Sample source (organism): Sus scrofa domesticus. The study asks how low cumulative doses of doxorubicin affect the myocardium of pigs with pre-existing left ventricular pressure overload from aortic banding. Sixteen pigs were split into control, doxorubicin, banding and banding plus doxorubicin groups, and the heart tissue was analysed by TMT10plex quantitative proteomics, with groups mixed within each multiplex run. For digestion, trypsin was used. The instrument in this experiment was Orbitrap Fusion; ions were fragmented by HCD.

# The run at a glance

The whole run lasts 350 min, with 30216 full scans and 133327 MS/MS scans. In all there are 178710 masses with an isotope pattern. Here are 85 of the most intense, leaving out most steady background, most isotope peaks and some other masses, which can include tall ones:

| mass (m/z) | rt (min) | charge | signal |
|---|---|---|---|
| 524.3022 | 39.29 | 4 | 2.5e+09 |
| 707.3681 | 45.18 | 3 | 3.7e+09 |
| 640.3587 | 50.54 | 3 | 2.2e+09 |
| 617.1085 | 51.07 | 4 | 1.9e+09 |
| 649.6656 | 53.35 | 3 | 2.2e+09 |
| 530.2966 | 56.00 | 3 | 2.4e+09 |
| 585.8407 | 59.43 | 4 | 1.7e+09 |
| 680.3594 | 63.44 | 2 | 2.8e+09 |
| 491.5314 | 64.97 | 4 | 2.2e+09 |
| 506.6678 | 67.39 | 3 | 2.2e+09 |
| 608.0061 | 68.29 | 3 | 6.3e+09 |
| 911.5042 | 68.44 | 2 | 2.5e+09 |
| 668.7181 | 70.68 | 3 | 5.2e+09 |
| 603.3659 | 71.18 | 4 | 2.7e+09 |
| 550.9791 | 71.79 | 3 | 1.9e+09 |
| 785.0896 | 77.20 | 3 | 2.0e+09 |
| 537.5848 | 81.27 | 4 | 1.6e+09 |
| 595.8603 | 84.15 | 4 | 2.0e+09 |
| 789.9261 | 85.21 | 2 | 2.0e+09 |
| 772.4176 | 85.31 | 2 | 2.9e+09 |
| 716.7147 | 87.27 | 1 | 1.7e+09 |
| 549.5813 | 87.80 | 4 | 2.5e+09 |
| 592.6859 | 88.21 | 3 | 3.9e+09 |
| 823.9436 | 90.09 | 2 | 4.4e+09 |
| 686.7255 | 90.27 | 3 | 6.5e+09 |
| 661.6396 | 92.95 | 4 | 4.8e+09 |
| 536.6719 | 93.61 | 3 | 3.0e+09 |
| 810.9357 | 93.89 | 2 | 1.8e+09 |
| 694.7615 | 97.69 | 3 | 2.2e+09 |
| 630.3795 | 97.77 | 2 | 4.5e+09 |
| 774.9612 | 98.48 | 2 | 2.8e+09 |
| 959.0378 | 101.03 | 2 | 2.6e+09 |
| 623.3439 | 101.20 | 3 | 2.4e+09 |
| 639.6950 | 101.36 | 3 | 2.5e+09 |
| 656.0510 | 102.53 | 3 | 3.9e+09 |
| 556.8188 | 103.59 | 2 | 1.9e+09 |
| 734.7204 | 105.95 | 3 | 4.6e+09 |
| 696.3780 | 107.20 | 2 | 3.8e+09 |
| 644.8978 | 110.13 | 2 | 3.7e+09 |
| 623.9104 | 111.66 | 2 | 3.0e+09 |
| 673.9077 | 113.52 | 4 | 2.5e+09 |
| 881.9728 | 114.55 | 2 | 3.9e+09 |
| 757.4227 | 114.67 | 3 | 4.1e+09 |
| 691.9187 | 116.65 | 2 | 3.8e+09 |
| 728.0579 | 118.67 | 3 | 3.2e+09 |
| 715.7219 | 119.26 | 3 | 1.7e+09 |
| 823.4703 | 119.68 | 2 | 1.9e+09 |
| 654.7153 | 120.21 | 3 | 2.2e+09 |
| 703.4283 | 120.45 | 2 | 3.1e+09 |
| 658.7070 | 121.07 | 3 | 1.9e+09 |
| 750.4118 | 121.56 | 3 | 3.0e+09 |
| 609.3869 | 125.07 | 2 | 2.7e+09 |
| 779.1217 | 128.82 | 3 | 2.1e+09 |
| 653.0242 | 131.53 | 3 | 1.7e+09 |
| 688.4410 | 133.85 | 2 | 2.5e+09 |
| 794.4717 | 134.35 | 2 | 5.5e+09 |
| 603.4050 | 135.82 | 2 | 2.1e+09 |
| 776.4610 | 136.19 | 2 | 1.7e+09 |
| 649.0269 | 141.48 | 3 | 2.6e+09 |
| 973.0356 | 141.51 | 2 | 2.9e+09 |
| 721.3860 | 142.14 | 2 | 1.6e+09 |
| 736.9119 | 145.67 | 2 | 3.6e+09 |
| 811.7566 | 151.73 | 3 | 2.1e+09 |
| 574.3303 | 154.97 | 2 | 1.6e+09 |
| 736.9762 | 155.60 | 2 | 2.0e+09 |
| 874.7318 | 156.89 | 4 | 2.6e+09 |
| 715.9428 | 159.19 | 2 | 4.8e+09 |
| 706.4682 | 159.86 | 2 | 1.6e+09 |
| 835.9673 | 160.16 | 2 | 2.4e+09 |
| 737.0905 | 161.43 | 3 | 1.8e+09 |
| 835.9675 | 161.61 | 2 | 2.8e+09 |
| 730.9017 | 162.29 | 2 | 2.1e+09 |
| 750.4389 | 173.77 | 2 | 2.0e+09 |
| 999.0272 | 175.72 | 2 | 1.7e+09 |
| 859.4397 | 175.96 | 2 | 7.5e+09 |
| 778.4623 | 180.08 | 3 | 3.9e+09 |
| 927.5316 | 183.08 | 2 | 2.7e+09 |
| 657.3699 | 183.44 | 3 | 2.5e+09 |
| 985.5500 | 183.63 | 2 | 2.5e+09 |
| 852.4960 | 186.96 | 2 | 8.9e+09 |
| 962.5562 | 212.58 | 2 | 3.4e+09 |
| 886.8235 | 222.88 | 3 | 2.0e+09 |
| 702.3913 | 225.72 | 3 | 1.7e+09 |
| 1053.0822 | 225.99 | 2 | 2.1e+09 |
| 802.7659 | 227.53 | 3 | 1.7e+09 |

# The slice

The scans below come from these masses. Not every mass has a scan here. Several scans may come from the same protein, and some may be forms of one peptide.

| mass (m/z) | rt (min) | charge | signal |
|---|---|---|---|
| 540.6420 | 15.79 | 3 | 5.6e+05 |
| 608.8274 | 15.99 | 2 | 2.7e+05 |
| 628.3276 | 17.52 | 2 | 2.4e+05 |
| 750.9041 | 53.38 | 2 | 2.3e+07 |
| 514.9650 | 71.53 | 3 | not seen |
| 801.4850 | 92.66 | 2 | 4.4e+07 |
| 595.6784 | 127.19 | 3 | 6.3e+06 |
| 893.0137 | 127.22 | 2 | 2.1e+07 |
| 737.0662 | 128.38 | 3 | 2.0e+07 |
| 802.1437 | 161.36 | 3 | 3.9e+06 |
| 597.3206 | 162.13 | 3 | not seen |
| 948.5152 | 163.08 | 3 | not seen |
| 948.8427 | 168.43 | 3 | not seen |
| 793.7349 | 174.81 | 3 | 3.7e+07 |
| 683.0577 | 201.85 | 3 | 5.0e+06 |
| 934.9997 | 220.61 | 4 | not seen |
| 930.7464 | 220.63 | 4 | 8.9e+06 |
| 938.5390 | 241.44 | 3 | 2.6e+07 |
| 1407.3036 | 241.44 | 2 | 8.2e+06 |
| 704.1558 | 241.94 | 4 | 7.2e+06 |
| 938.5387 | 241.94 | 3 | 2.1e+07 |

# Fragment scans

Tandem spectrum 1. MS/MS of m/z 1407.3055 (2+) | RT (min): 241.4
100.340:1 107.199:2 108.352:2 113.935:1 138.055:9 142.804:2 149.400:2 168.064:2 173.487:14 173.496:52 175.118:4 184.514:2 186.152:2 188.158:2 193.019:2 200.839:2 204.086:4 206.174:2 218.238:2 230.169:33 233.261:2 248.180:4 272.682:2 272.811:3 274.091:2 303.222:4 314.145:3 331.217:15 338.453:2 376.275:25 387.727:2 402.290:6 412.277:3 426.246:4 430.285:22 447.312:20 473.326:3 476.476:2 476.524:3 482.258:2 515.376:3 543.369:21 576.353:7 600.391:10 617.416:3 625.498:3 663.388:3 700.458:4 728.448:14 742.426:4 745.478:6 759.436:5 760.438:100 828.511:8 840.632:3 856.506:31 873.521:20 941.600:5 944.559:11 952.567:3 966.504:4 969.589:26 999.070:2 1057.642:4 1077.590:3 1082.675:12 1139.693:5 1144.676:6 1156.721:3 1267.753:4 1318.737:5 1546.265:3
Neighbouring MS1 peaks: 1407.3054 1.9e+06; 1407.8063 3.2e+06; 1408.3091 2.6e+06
Peaks accounted for:
  760.44 y5
  230.17 intact tag
  856.51 b6
  969.59 b7
  376.28 y1
  430.29 b2
  543.37 b3
  447.31 y2
  873.52 y6
  331.22 b1
  728.45 b5
  1082.68 b8
  944.56 y7
  600.39 b4
  828.51 a6
  576.35 y3
  402.29 a2
  1144.68 y9
  1318.74 y11
  1139.69 b9
  941.60 a7
  1267.75 b10
  700.46 a5
  303.22 a1
  1057.64 y8
  742.43 y5-H2O
  412.28 b2-H2O
  663.39 y4
  515.38 a3
  952.57 b7-NH3
  314.15 internal GQQ
Possible peptides:
#1 [+229.1629]-TVLGQQILGQLDSSSLALPSEAK[+229.1629] | very strong

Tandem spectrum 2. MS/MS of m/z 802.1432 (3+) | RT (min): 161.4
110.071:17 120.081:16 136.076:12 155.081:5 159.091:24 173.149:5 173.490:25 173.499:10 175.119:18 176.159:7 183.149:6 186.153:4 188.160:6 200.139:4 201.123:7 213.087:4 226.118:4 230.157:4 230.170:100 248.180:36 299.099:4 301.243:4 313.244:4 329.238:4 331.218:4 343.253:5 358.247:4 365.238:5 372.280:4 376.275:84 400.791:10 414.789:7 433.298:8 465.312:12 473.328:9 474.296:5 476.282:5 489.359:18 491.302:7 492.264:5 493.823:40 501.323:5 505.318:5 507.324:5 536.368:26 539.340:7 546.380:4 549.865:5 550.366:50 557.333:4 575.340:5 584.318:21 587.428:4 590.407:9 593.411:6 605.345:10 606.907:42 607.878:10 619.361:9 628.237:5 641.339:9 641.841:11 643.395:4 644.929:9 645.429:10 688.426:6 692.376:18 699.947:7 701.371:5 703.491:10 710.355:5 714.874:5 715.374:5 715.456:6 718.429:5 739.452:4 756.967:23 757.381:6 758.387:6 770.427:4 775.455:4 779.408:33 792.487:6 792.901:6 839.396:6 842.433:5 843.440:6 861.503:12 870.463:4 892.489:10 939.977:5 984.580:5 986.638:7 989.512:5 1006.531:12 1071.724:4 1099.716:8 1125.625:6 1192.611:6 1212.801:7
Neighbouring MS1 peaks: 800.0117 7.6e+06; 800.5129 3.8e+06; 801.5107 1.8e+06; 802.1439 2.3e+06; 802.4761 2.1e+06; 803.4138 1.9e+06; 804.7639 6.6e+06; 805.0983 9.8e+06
Peaks accounted for:
  230.17 intact tag
  376.28 y1
  550.37 b6 2+
  606.91 b7 2+
  493.82 b5 2+
  779.41 y5
  159.09 imm W
  756.97 b9 2+
  692.38 y4
  1006.53 y7
  465.31 b4 2+
  892.49 y6
  605.35 y3
  1099.72 b6
  986.64 b5
  414.79 b3 2+
  699.95 b8 2+
  491.30 y2
  1212.80 b7
  1192.61 y8
  989.51 y7-NH3
  358.25 b2 2+
  587.43 b1
  1071.72 a6
Possible peptides:
#1 [+229.1629]-K[+229.1629]QITGLLWNLSSNDK[+229.1629] | very strong

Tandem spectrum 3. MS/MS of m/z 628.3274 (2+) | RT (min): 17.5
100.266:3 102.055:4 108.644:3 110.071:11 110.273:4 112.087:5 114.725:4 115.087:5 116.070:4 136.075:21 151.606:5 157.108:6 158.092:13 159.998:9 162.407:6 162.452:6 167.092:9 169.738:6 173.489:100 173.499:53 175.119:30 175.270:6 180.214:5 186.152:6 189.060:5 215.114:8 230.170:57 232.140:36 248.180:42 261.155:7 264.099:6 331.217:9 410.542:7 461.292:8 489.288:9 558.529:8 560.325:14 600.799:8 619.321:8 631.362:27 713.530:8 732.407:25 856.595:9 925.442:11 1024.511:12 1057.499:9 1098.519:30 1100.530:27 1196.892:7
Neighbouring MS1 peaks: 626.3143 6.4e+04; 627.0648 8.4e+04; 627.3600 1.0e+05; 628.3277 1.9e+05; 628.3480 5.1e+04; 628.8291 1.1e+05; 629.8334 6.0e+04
Peaks accounted for:
  230.17 intact tag
  232.14 y2
  175.12 y1
  631.36 b5
  732.41 b6
  136.08 imm Y
  560.33 b4
  158.09 y1-NH3
  1024.51 b8
  925.44 y9
  489.29 b3
  331.22 b1
  215.11 y2-NH3
  461.29 a3
  619.32 precursor-H2O 2+
  157.11 y1-H2O
  112.09 imm R-NH3
  102.06 imm E
Possible peptides:
#1 [+229.1629]-TGTAATYEGR | very strong

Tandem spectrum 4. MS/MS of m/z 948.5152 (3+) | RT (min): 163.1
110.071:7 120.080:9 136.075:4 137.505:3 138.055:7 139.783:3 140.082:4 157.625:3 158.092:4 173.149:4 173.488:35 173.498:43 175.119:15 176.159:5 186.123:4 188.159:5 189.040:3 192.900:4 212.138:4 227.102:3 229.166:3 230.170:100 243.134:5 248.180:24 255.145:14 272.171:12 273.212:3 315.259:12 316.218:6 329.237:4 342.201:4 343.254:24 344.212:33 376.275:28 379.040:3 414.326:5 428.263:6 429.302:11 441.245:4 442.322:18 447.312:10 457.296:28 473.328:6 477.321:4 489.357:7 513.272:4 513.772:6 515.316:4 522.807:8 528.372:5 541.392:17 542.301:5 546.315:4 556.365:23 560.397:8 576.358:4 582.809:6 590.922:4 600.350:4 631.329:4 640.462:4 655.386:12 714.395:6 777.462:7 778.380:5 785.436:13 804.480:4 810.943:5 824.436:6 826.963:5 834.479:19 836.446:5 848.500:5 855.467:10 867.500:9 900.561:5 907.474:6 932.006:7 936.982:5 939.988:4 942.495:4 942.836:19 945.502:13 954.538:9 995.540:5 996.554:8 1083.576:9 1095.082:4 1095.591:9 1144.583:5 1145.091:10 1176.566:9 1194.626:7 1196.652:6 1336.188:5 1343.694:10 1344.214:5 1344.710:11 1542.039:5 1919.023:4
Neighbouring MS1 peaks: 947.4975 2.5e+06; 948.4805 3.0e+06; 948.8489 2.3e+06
Peaks accounted for:
  230.17 intact tag
  344.21 b1
  457.30 b2
  556.37 b3
  942.84 precursor-NH3 3+
  834.48 y13 2+
  175.12 y1
  255.15 y2-NH3
  945.50 b12 2+
  655.39 y6
  272.17 y2
  429.30 a2
  1145.09 y18 2+ M+1
  855.47 y8
  120.08 imm F
  1095.59 b15 2+ M+1
  1176.57 b8
  954.54 y9
  1083.58 y10
  777.46 y12 2+
  824.44 b10 2+
  316.22 a1
  1196.65 y11
  428.26 y4
  936.98 b12-NH3 2+
  1144.58 y18 2+
  542.30 y5
  528.37 a3
  1095.08 b15 2+
  186.12 y3 2+
  158.09 y1-NH3
  342.20 internal LEV
Possible peptides:
#1 [+229.1629]-NLVFEDNDNK[+229.1629]LEVAELNGVPR | very strong

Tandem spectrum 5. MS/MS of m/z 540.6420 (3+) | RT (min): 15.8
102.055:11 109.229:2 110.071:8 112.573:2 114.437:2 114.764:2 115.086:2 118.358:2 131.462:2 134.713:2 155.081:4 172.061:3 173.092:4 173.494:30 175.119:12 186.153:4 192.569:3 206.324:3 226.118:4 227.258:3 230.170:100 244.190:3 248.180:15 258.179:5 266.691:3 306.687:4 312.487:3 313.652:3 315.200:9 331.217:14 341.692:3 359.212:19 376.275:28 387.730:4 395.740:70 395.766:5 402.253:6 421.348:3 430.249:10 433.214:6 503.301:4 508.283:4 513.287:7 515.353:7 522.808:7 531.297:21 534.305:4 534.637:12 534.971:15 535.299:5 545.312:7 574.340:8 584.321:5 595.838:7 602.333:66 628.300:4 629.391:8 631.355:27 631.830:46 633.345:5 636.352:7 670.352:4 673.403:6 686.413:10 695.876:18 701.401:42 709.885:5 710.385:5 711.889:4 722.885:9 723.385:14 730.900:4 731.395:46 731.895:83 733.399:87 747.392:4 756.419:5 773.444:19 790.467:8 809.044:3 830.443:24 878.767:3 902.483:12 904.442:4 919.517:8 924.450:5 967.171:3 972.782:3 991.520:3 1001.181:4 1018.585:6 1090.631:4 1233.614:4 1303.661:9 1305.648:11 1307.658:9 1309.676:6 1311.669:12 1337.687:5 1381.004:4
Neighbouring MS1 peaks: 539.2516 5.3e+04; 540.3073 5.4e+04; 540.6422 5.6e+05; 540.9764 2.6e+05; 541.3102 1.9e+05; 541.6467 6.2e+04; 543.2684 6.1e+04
Peaks accounted for:
  230.17 intact tag
  395.74 y5 2+
  602.33 b4
  701.40 b5
  376.28 y1
  631.36 y10 2+
  830.44 b6
  531.30 b3
  773.44 y5-NH3
  359.21 b1
  534.97 precursor-H2O 3+ M+1
  331.22 a1
  534.64 precursor-H2O 3+
  902.48 y6-NH3
  102.06 imm E
  686.41 y4-NH3
  430.25 b2
  315.20 y3-NH3 2+
  790.47 y5
  574.34 a4
  919.52 y6
  629.39 y3-NH3
  515.35 y2-NH3
  545.31 y8 2+
  513.29 b3-H2O
  595.84 y9 2+
  673.40 a5
  1018.59 y7
  402.25 a2
  584.32 b4-H2O
  258.18 y2-NH3 2+
  503.30 a3
  266.69 y2 2+
Possible peptides:
#1 [+229.1629]-EATAVESGNRK[+229.1629] | very strong

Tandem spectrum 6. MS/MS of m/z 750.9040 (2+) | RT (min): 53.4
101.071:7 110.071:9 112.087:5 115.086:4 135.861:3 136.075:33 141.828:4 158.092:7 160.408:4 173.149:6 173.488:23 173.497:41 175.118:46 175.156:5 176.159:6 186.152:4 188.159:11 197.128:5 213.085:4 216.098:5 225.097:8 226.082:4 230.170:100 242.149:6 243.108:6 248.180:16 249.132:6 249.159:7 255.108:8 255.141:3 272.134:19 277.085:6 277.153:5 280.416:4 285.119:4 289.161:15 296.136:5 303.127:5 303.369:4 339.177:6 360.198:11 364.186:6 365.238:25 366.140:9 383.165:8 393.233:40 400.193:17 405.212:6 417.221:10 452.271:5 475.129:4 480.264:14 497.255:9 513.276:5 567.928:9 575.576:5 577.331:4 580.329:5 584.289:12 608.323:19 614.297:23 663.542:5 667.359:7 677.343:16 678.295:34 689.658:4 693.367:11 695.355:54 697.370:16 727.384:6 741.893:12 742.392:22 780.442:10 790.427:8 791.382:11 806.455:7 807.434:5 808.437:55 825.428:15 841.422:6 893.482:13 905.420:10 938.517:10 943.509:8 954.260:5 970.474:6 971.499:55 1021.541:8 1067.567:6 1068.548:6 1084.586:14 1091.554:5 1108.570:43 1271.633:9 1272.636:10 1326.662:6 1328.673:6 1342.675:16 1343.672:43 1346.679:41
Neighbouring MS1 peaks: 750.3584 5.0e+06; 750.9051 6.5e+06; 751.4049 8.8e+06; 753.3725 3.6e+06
Peaks accounted for:
  230.17 intact tag
  971.50 b6
  808.44 b5
  695.36 b4
  175.12 y1
  1108.57 y9
  393.23 b1
  136.08 imm Y
  365.24 a1
  742.39 precursor-NH3 2+
  272.13 y2-NH3
  608.32 b3
  400.19 y3-NH3
  677.34 b4-H2O
  289.16 y2
  480.26 b2
  1084.59 b7
  893.48 y7
  741.89 precursor-H2O 2+
  693.37 y5
  780.44 a5
  417.22 y3
  790.43 b5-H2O
  1021.54 y8
  943.51 a6
  249.16 internal IY-CO
  101.07 imm Q
  667.36 a4
  158.09 y1-NH3
  806.46 y6
  364.19 internal SIY
  242.15 internal IQ
  1067.57 b7-NH3
  405.21 internal YIQ
  243.11 internal QN
  216.10 internal SQ
  277.15 internal IY
  1091.55 y9-NH3
  452.27 a2
  513.28 y4-NH3
  303.13 internal SQS
  580.33 a3
  112.09 imm R-NH3
  285.12 internal SQS-H2O
Possible peptides:
#1 [+229.1629]-YSQSIYIQNR | very strong
Likely co-fragmented peptide: [+229.1629]-M[+15.9949]EGDLNEM[+15.9949]EIQLSHANR [z=3] - y3 360.20, y4 497.26, y5 584.29, b4 678.30, y6 697.37, b5 791.38, y7 825.43, b6 905.42, y8 938.52

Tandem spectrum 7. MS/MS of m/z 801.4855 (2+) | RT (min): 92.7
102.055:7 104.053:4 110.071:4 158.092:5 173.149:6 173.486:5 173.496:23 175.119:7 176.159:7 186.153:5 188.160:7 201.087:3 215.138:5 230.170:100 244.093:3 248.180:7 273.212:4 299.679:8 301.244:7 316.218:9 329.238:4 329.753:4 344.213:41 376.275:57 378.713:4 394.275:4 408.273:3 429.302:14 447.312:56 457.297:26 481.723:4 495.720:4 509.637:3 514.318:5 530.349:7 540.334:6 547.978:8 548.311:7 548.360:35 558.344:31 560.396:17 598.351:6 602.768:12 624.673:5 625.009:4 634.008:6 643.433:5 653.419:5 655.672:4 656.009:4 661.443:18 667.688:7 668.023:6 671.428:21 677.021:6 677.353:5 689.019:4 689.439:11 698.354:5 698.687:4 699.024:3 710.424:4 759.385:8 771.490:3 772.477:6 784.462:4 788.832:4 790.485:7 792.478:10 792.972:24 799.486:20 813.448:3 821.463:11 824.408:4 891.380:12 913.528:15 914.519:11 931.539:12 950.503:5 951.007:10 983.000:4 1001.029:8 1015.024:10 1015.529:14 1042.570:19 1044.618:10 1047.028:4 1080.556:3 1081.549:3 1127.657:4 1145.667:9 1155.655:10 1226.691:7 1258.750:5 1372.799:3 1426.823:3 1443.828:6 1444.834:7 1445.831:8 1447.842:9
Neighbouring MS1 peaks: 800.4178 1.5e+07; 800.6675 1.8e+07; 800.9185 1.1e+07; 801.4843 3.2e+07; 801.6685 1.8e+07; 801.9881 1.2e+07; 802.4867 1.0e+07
Peaks accounted for:
  230.17 intact tag
  376.28 y1
  447.31 y2
  344.21 b1
  558.34 b3
  457.30 b2
  792.97 precursor-NH3 2+
  671.43 b4
  799.49 b5
  1042.57 b7
  560.40 y3
  913.53 b6
  429.30 a2
  931.54 y6
  914.52 y6-NH3
  689.44 y4
  1155.66 b8
  1044.62 y7
  792.48 precursor-H2O 2+
  316.22 a1
  1145.67 y8
  102.06 imm E
  1226.69 b9
  530.35 a3
  540.33 b3-H2O
  1258.75 y9
  215.14 internal LT
  643.43 a4
  653.42 b4-H2O
  1127.66 y8-H2O
  771.49 a5
  244.09 internal NE
Possible peptides:
#1 [+229.1629]-NLTLQNEIAK[+229.1629] | very strong

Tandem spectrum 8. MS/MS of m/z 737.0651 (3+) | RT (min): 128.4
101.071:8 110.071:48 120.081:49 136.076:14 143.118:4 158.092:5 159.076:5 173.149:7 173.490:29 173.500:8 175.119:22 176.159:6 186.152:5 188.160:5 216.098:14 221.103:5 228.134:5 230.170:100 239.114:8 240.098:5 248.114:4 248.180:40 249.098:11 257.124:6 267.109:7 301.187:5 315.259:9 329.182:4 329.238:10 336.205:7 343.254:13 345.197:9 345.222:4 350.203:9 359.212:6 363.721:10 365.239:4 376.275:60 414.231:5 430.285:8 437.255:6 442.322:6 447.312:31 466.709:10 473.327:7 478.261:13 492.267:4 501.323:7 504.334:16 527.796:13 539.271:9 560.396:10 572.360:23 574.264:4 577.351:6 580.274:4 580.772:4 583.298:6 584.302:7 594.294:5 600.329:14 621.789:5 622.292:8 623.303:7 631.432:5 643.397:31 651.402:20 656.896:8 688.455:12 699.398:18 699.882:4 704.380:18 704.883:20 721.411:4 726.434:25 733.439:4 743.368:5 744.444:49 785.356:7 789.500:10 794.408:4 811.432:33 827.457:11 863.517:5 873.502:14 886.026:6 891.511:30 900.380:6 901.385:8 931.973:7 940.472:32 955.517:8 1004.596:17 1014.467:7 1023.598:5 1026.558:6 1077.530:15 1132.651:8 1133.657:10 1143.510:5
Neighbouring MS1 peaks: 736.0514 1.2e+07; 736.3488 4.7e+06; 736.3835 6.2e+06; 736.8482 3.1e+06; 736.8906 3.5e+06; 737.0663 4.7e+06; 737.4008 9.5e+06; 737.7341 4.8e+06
Peaks accounted for:
  230.17 intact tag
  376.28 y1
  120.08 imm F
  744.44 b6
  110.07 imm H
  811.43 y4
  940.47 y5
  643.40 b5
  891.51 b7
  726.43 b6-H2O
  572.36 b4
  651.40 y3
  1004.60 b8
  504.33 y2
  1077.53 y6
  873.50 b7-H2O
  343.25 b1
  249.10 internal HE-H2O
  1133.66 b9 M+1
  539.27 y6 2+
  315.26 a1
  1132.65 b9
  101.07 imm Q
  239.11 internal HE-CO
  430.29 b2
  267.11 internal HE
  501.32 b3
  473.33 a3
  159.08 internal SA
  863.52 a7
  594.29 y7-H2O 2+
  699.88 b11 2+
  794.41 y4-NH3
Possible peptides:
#1 [+229.1629]-ISAAATFIQHEC[+57.0215]FQK[+229.1629] | very strong

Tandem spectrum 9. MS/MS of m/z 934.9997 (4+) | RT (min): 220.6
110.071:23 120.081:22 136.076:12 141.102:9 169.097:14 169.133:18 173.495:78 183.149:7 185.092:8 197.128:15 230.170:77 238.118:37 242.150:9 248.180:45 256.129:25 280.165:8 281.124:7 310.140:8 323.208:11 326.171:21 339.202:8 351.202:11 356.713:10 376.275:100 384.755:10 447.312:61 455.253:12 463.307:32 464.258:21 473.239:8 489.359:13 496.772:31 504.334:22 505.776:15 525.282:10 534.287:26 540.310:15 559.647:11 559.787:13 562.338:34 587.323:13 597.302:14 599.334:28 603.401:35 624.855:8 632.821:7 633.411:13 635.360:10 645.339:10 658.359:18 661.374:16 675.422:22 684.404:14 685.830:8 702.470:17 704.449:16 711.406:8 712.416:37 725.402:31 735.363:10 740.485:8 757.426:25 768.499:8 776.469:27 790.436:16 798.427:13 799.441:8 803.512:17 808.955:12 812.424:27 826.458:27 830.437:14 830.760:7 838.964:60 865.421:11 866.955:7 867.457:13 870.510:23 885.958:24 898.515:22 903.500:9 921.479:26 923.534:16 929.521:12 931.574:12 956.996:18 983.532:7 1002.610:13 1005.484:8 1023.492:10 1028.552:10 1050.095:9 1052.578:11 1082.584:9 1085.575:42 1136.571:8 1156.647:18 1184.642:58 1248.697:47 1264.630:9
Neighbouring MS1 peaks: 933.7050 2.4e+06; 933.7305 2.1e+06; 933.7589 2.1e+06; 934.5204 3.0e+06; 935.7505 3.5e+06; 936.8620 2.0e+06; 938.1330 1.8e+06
Peaks accounted for:
  376.28 y1
  230.17 intact tag
  603.40 y3
  504.33 y2
  702.47 y4
  803.51 y5
  1002.61 y7
  931.57 y6
  136.08 imm Y
  865.42 b5
  1023.49 b7
  1264.63 b10
  1005.48 b7-H2O
  1136.57 b8
Possible peptides:
#1 [+229.1629]-NYTQEASLGALQNLTAGSGPM[+15.9949]PTSVAQTVVQK[+229.1629] selected as M+1 | moderate
#2 [+229.1629]-NYTQEASLGALQNLTAGSGPMP[+15.9949]TSVAQTVVQK[+229.1629] selected as M+1 | very weak
#3 [+229.1629]-NYTQEASLGALQNLTAGSGP[+15.9949]MPTSVAQTVVQK[+229.1629] selected as M+1 | very weak

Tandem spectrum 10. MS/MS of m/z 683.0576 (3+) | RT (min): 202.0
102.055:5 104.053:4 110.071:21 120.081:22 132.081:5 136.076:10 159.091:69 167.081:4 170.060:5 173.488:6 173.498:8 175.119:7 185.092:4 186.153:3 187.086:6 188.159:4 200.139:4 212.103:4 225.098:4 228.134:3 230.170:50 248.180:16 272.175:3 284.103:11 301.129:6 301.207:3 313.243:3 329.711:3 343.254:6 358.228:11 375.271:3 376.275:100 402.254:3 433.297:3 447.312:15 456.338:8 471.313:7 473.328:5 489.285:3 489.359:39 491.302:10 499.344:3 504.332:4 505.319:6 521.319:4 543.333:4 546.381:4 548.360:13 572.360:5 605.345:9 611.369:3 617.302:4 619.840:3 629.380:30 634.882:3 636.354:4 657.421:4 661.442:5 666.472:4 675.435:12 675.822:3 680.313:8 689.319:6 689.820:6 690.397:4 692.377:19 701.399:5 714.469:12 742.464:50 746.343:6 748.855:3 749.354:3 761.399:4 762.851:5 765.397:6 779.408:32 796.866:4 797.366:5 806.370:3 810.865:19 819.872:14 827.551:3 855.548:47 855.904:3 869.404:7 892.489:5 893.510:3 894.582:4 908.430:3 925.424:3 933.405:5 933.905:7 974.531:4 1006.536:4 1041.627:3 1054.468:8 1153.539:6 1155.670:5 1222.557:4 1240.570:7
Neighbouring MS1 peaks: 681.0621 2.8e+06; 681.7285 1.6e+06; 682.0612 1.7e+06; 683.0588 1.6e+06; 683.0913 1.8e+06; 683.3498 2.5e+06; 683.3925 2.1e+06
Relative to scan 2, this peptide measures about 357.26 Da lighter. Shared peaks include scan 2's y1, y2, y3, y4, y5, y6 and y7. Shifted by that mass: that scan's b5 to 629.38 (b4 here), b6 to 742.46 (b5 here), b7 to 855.55 (b6 here).
Peaks accounted for:
  376.28 y1
  159.09 imm W
  742.46 b5
  230.17 intact tag
  855.55 b6
  779.41 y5
  629.38 b4
  692.38 y4
  714.47 a5
  358.23 b1
  491.30 y2
  605.35 y3
  471.31 b2
  301.13 internal WN
  572.36 b3
  892.49 y6
  1155.67 b8
  200.14 internal NL-CO
  1006.54 y7
  761.40 y5-H2O
  827.55 a6
  611.37 b4-H2O
  1041.63 b7
  228.13 internal NL
Possible peptides:
#1 [+229.1629]-QITGLLWNLSSNDK[+229.1629] | very strong
Likely co-fragmented peptide: [+229.1629]-TASFEC[+57.0215]EVSHFNVPSMWLK[+229.1629] [z=4] - b2 402.25, b3 489.29, y2 489.36, b4 636.35, y3 675.44, b5 765.40, y5 893.51, b6 925.42, b7 1054.47, b8 1153.54, b9 1240.57

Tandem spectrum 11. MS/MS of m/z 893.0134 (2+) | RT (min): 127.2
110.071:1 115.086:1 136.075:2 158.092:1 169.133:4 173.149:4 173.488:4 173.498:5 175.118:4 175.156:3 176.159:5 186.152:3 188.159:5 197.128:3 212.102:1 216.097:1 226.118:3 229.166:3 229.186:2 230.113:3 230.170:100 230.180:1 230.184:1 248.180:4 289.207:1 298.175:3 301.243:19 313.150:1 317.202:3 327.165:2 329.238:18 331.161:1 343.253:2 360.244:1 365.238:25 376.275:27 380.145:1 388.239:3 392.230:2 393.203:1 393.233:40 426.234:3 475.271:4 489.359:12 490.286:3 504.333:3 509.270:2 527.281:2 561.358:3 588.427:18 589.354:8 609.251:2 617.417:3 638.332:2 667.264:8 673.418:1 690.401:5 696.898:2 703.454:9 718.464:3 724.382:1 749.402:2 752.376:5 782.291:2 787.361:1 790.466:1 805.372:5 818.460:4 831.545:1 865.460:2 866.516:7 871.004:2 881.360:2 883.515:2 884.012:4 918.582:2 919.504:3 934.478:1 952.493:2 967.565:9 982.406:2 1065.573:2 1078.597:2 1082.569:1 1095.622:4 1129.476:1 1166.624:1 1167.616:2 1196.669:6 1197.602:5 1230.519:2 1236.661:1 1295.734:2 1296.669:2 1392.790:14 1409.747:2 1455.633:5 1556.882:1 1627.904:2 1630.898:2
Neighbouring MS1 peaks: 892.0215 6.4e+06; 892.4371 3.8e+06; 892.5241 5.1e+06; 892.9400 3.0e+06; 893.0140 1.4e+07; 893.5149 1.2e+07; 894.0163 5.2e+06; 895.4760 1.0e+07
Peaks accounted for:
  230.17 intact tag
  393.23 b1
  376.28 y1
  365.24 a1
  588.43 y3
  1392.79 y10
  489.36 y2
  967.57 y6
  703.45 y4
  589.35 b3
  866.52 y5
  1196.67 y8
  1197.60 b8
  690.40 b4
  169.13 internal PV-CO
  884.01 precursor-H2O 2+
  818.46 b5
  1095.62 y7
  561.36 a3
  197.13 internal PV
  490.29 b2
  919.50 b6
  230.11 internal TQ
  426.23 internal PVTQ
  298.18 internal PVT
  1296.67 b9
  1078.60 y7-NH3
  696.90 y10 2+
  1409.75 b10
  527.28 internal PVTQT
  136.08 imm Y
  1295.73 y9
  313.15 internal TQT-H2O
  380.15 internal TYD
  790.47 a5
  331.16 internal TQT
  1082.57 b7
  212.10 internal TQ-H2O
Possible peptides:
#1 [+229.1629]-YPVTQTYDVLK[+229.1629] | very strong
Likely co-fragmented peptide: [+229.1629]-SASYNLSLTLQK[+229.1629] [z=2] - b2 388.24, b3 475.27, y2 504.33, y3 617.42, b4 638.33, y4 718.46, b5 752.38, y5 831.55, b6 865.46, y6 918.58, b7 952.49, b8 1065.57, b9 1166.62

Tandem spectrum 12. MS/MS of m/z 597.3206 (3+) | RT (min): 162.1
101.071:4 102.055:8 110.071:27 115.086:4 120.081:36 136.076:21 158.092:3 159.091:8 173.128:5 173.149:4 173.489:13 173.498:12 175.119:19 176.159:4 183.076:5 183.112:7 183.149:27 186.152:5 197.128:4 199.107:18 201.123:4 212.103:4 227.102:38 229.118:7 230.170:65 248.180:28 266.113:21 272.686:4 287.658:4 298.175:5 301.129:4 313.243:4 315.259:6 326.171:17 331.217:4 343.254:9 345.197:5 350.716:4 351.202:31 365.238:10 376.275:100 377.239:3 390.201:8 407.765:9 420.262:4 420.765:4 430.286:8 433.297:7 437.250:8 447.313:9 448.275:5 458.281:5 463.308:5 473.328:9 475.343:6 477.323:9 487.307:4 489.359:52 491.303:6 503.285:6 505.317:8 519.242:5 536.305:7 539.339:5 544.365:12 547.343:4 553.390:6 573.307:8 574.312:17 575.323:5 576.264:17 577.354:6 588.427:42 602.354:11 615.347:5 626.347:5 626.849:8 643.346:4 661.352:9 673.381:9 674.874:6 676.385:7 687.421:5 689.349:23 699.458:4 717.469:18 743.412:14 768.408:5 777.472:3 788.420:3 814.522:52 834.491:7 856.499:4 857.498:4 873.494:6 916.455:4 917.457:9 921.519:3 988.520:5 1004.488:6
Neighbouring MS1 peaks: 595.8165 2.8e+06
Peaks accounted for:
  230.17 intact tag
  110.07 imm H
  689.35 b4
  136.08 imm Y
  175.12 y1
  576.26 b3
  574.31 y4
  917.46 b6
  661.35 a4
  673.38 y5
  102.06 imm E
  390.20 b1
  437.25 y3
  873.49 y7
  1004.49 b7
  988.52 y8
  519.24 b2
  287.66 y4 2+
  158.09 y1-NH3
Possible peptides:
#1 [+229.1629]-C[+57.0215]EGLIDSLVHYVR | very strong

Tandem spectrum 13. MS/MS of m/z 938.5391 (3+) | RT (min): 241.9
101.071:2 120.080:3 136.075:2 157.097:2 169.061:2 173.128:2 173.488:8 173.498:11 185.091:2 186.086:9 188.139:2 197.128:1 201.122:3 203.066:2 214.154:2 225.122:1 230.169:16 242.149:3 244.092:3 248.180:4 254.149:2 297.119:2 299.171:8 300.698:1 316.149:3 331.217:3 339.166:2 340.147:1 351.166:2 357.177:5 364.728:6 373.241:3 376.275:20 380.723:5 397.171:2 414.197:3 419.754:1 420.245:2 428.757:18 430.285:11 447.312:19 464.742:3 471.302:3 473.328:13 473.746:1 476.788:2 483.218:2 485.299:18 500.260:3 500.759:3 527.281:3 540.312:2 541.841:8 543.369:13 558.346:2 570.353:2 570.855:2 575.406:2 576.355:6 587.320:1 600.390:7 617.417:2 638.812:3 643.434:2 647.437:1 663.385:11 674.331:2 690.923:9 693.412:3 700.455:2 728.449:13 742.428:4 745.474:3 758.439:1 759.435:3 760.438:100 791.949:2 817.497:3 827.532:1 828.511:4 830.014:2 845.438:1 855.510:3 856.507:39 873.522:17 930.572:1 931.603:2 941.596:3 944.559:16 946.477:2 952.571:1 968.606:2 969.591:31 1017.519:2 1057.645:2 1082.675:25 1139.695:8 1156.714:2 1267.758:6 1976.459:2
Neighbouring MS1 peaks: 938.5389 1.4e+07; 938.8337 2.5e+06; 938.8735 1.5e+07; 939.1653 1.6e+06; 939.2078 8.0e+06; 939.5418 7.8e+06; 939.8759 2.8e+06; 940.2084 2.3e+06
The same neutral mass as scan 1, in a different charge state. Shared peaks include that scan's y1, y2, y3, y4, y5, y6, y7 and y8.
Peaks accounted for:
  760.44 y5
  856.51 b6
  969.59 b7
  1082.68 b8
  376.28 y1
  447.31 y2
  873.52 y6
  230.17 intact tag
  944.56 y7
  543.37 b3
  728.45 b5
  663.39 y4
  430.29 b2
  186.09 internal GQ
  1139.70 b9
  299.17 internal LGQ
  600.39 b4
  576.36 y3
  1267.76 b10
  380.72 y5 2+
  357.18 internal QLD
  742.43 y5-H2O
  828.51 a6
  941.60 a7
  242.15 internal QI
  855.51 y6-H2O
  331.22 b1
  201.12 internal SL
  414.20 internal GQLD
  316.15 internal LDS
  558.35 y3-H2O
  1057.65 y8
  101.07 imm Q
  173.13 internal SL-CO
  700.46 a5
  185.09 internal PS
  203.07 internal DS
  157.10 internal PS-CO
  214.15 internal QI-CO
  952.57 b7-NH3
Possible peptides:
#1 [+229.1629]-TVLGQQILGQLDSSSLALPSEAK[+229.1629] | very strong
Likely co-fragmented peptide: [+229.1629]-VAMQDATAQMAM[+15.9949]LQFISSGLPK[+229.1629] [z=3] - y2 473.33, y4 643.43, y6 817.50, b6 845.44, b8 1017.52

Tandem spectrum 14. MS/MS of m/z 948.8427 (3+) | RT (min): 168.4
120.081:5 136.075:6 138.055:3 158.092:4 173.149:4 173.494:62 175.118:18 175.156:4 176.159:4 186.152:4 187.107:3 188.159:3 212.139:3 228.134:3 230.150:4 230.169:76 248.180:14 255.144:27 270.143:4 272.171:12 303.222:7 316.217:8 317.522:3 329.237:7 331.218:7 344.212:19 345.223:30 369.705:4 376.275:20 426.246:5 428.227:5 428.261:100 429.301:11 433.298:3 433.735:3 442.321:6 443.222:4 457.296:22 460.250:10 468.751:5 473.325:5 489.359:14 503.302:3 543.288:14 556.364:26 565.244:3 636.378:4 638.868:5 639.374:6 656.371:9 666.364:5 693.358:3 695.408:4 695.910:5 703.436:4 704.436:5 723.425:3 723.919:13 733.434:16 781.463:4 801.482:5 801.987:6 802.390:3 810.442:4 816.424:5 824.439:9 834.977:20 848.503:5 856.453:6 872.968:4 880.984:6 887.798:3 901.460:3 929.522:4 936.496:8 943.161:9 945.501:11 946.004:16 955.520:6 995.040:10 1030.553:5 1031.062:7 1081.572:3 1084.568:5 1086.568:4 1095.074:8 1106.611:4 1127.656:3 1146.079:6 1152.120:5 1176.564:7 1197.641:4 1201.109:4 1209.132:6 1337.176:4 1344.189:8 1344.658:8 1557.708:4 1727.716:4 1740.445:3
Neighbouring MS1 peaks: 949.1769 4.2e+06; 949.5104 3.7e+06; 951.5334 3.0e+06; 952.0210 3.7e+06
Compared with scan 4, this peptide measures about 0.98 Da heavier. The peaks in common include that scan's b3, b8, b10 2+, b12 2+, b15 2+, y1, y2 and y4. Moved by the same mass: scan 4's y5 to 543.29, y6 to 656.37, y8 to 856.45, y9 to 955.52, y10 to 1084.57.
Peaks accounted for:
  428.26 y4
  230.17 intact tag
  255.14 y2-NH3
  556.36 b3
  457.30 b2
  834.98 y13 2+
  344.21 b1
  175.12 y1
  946.00 b12 2+ M+1
  543.29 y5
  272.17 y2
  429.30 a2
  945.50 b12 2+
  995.04 b13 2+
  943.16 precursor-NH3 3+
  824.44 b10 2+
  656.37 y6
  316.22 a1
  936.50 b12-H2O 2+
  1095.07 b15 2+
  1031.06 b14 2+ M+1
  1176.56 b8
  955.52 y9
  880.98 b11 2+
  1209.13 b17 2+
  856.45 y8
  120.08 imm F
  1084.57 y10
  1030.55 b14 2+
  1086.57 b15-NH3 2+
  158.09 y1-NH3
  703.44 b4
  1197.64 y11
Possible peptides:
#1 [+229.1629]-NLVFEDNDNK[+229.1629]LEVAELN[+0.9840]GVPR | very strong

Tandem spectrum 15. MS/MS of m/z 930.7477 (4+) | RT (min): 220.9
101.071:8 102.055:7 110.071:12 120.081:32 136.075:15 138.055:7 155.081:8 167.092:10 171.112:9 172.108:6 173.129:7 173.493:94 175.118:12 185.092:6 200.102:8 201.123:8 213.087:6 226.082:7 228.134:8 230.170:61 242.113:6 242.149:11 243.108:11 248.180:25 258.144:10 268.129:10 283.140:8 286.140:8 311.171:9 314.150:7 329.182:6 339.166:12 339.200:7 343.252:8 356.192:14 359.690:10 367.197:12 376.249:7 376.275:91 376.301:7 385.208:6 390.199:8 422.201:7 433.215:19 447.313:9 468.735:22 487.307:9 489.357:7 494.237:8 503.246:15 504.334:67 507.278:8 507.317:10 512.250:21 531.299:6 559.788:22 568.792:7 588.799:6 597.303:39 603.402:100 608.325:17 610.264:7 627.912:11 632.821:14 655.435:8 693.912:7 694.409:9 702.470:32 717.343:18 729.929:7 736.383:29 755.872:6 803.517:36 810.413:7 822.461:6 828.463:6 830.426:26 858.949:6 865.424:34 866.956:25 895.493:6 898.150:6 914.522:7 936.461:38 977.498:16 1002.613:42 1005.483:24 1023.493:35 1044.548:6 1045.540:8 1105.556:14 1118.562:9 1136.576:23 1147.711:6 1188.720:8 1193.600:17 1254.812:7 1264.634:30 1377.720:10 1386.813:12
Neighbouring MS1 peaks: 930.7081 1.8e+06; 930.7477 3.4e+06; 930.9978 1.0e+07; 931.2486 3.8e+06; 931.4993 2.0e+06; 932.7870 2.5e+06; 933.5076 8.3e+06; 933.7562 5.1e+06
Peaks accounted for:
  603.40 y3
  376.28 y1
  504.33 y2
  230.17 intact tag
  1002.61 y7
  936.46 b6
  803.52 y5
  1023.49 b7
  865.42 b5
  702.47 y4
  1264.63 b10
  736.38 b4
  1005.48 b7-H2O
  1136.58 b8
  608.33 b3
  1193.60 b9
  136.08 imm Y
  356.19 internal LQN
  1386.81 y11
  243.11 internal QN
  242.15 internal LQ
  258.14 internal SLG
  1377.72 b11
  268.13 internal PTS-H2O
  487.31 y2-NH3
  311.17 internal NLT-H2O
  1118.56 b8-H2O
  171.11 internal LG
  694.41 y11 2+ M+1
  155.08 internal GP
  286.14 internal PTS
  507.28 b2
  1188.72 y9
  200.10 internal AQ
  201.12 internal SL
  101.07 imm Q
  228.13 internal NL
  173.13 internal SL-CO
  102.06 imm E
  693.91 y11 2+
  329.18 internal NLT
  242.11 internal SGP
  385.21 internal PTSV
  172.11 internal AQ-CO
Possible peptides:
#1 [+229.1629]-NYTQEASLGALQNLTAGSGPMPTSVAQTVVQK[+229.1629] | very strong

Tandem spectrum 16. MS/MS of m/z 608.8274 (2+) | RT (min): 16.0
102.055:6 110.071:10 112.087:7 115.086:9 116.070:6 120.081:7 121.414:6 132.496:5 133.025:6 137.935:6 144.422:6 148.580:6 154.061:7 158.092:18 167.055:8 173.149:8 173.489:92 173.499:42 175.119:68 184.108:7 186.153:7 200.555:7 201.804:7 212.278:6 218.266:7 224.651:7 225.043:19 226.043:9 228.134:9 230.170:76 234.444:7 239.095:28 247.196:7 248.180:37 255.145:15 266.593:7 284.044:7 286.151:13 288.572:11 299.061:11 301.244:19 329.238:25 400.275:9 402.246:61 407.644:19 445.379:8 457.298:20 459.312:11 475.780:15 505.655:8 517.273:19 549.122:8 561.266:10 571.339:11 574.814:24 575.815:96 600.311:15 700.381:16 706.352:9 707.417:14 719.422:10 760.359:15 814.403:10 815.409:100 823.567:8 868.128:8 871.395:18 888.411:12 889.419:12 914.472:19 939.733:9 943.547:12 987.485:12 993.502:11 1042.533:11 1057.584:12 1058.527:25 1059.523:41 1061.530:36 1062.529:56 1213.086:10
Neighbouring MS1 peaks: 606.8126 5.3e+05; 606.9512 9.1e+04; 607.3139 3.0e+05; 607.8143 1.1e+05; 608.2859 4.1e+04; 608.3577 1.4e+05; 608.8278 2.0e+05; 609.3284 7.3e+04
Peaks accounted for:
  815.41 b5
  230.17 intact tag
  175.12 y1
  402.25 y3
  329.24 b1
  457.30 b2
  517.27 y4
  301.24 a1
  914.47 b6
  871.40 y7-NH3
  158.09 y1-NH3
  700.38 b4
  600.31 precursor-NH3 2+
  760.36 y6
  286.15 y2-NH3
  889.42 y7 M+1
  888.41 y7
  1042.53 b7
  571.34 b3
  112.09 imm R-NH3
  102.06 imm E
Possible peptides:
#1 [+229.1629]-VQNEDVQR | very strong

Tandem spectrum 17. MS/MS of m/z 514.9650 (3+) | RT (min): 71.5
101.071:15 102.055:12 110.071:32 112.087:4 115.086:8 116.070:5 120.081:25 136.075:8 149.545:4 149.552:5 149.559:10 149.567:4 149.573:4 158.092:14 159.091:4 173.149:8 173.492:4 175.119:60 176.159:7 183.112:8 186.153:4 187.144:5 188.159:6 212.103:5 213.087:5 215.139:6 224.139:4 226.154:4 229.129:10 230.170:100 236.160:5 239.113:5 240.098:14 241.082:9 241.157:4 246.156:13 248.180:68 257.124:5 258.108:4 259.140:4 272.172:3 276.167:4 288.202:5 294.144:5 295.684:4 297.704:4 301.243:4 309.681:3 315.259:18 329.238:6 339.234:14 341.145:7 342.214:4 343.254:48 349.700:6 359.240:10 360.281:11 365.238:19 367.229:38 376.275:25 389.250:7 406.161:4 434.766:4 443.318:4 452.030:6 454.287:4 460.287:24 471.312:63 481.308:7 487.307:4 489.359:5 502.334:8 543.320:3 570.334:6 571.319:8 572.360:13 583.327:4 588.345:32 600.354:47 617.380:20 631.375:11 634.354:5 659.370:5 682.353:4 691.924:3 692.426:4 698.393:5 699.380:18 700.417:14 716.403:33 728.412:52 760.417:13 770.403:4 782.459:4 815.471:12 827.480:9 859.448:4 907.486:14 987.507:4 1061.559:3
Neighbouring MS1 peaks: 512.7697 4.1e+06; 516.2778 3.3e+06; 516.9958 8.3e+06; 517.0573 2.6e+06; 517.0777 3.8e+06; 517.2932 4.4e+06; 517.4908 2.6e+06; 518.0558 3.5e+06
Peaks accounted for:
  230.17 intact tag
  471.31 b2
  175.12 y1
  728.41 b4
  343.25 b1
  600.35 b3
  716.40 y6
  588.35 y5
  460.29 y4
  315.26 a1
  699.38 y6-NH3
  101.07 imm Q
  158.09 y1-NH3
  240.10 internal QE-H2O
  700.42 a4
  246.16 y2
  572.36 a3
  102.06 imm E
  815.47 y7
  229.13 y2-NH3
  359.24 y3
  827.48 b5
  571.32 y5-NH3
  349.70 y6-H2O 2+
  215.14 internal TL
  570.33 y5-H2O
  698.39 y6-H2O
  187.14 internal TL-CO
  257.12 internal QQ
  443.32 a2
  342.21 y3-NH3
  112.09 imm R-NH3
  258.11 internal QE
  454.29 b2-NH3
  583.33 b3-NH3
Possible peptides:
#1 [+229.1629]-IQEQVQQTLAR | very strong

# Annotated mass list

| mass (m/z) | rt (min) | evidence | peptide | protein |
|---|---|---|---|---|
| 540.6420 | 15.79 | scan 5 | [+229.1629]-EATAVESGNRK[+229.1629] | Plakophilin-2 (A0A8D1DS23) |
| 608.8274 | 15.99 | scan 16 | [+229.1629]-VQNEDVQR | Plakophilin-2 (A0A8D1DS23) |
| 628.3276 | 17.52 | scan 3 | [+229.1629]-TGTAATYEGR | Plakophilin-2 (A0A8D1DS23) |
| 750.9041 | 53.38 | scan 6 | [+229.1629]-YSQSIYIQNR | Plakophilin-2 (A0A8D1DS23) |
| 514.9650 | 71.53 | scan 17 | [+229.1629]-IQEQVQQTLAR | Plakophilin-2 (A0A8D1DS23) |
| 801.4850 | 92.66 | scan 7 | [+229.1629]-NLTLQNEIAK[+229.1629] | Plakophilin-2 (A0A8D1DS23) |
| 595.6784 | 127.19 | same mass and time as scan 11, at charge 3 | [+229.1629]-YPVTQTYDVLK[+229.1629] | Plakophilin-2 (A0A8D1DS23) |
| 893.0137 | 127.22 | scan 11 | [+229.1629]-YPVTQTYDVLK[+229.1629] | Plakophilin-2 (A0A8D1DS23) |
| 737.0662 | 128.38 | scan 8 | [+229.1629]-ISAAATFIQHEC[+57.0215]FQK[+229.1629] | Plakophilin-2 (A0A8D1DS23) |
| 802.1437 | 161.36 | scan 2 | [+229.1629]-K[+229.1629]QITGLLWNLSSNDK[+229.1629] | Plakophilin-2 (A0A8D1DS23) |
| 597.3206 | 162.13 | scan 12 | [+229.1629]-C[+57.0215]EGLIDSLVHYVR | Plakophilin-2 (A0A8D1DS23) |
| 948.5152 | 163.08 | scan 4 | [+229.1629]-NLVFEDNDNK[+229.1629]LEVAELNGVPR | Plakophilin-2 (A0A8D1DS23) |
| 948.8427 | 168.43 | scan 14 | [+229.1629]-NLVFEDNDNK[+229.1629]LEVAELN[+0.9840]GVPR | Plakophilin-2 (A0A8D1DS23) |
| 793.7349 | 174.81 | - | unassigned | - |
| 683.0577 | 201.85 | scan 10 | [+229.1629]-QITGLLWNLSSNDK[+229.1629] | Plakophilin-2 (A0A8D1DS23) |
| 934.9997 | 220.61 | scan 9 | [+229.1629]-NYTQEASLGALQNLTAGSGPM[+15.9949]PTSVAQTVVQK[+229.1629] selected as M+1 (site uncertain) | Plakophilin-2 (A0A8D1DS23) |
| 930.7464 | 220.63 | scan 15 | [+229.1629]-NYTQEASLGALQNLTAGSGPMPTSVAQTVVQK[+229.1629] | Plakophilin-2 (A0A8D1DS23) |
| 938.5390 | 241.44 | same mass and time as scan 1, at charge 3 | [+229.1629]-TVLGQQILGQLDSSSLALPSEAK[+229.1629] | Plakophilin-2 (A0A8D1DS23) |
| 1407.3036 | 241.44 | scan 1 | [+229.1629]-TVLGQQILGQLDSSSLALPSEAK[+229.1629] | Plakophilin-2 (A0A8D1DS23) |
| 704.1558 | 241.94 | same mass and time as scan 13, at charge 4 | [+229.1629]-TVLGQQILGQLDSSSLALPSEAK[+229.1629] | Plakophilin-2 (A0A8D1DS23) |
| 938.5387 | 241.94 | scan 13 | [+229.1629]-TVLGQQILGQLDSSSLALPSEAK[+229.1629] | Plakophilin-2 (A0A8D1DS23) |

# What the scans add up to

- Scans 1, 2, 3, 4, 5, 6, 7, 8, 9, 10, 11, 12, 13, 14, 15, 16 and 17: 14 peptides of Plakophilin-2 (A0A8D1DS23). These scans cover residues 15-37, 56-66, 102-122, 301-311, 365-379, 401-408, 416-436, 451-465, 530-542, 577-586, 646-677 and 709-718 of its 831 residues.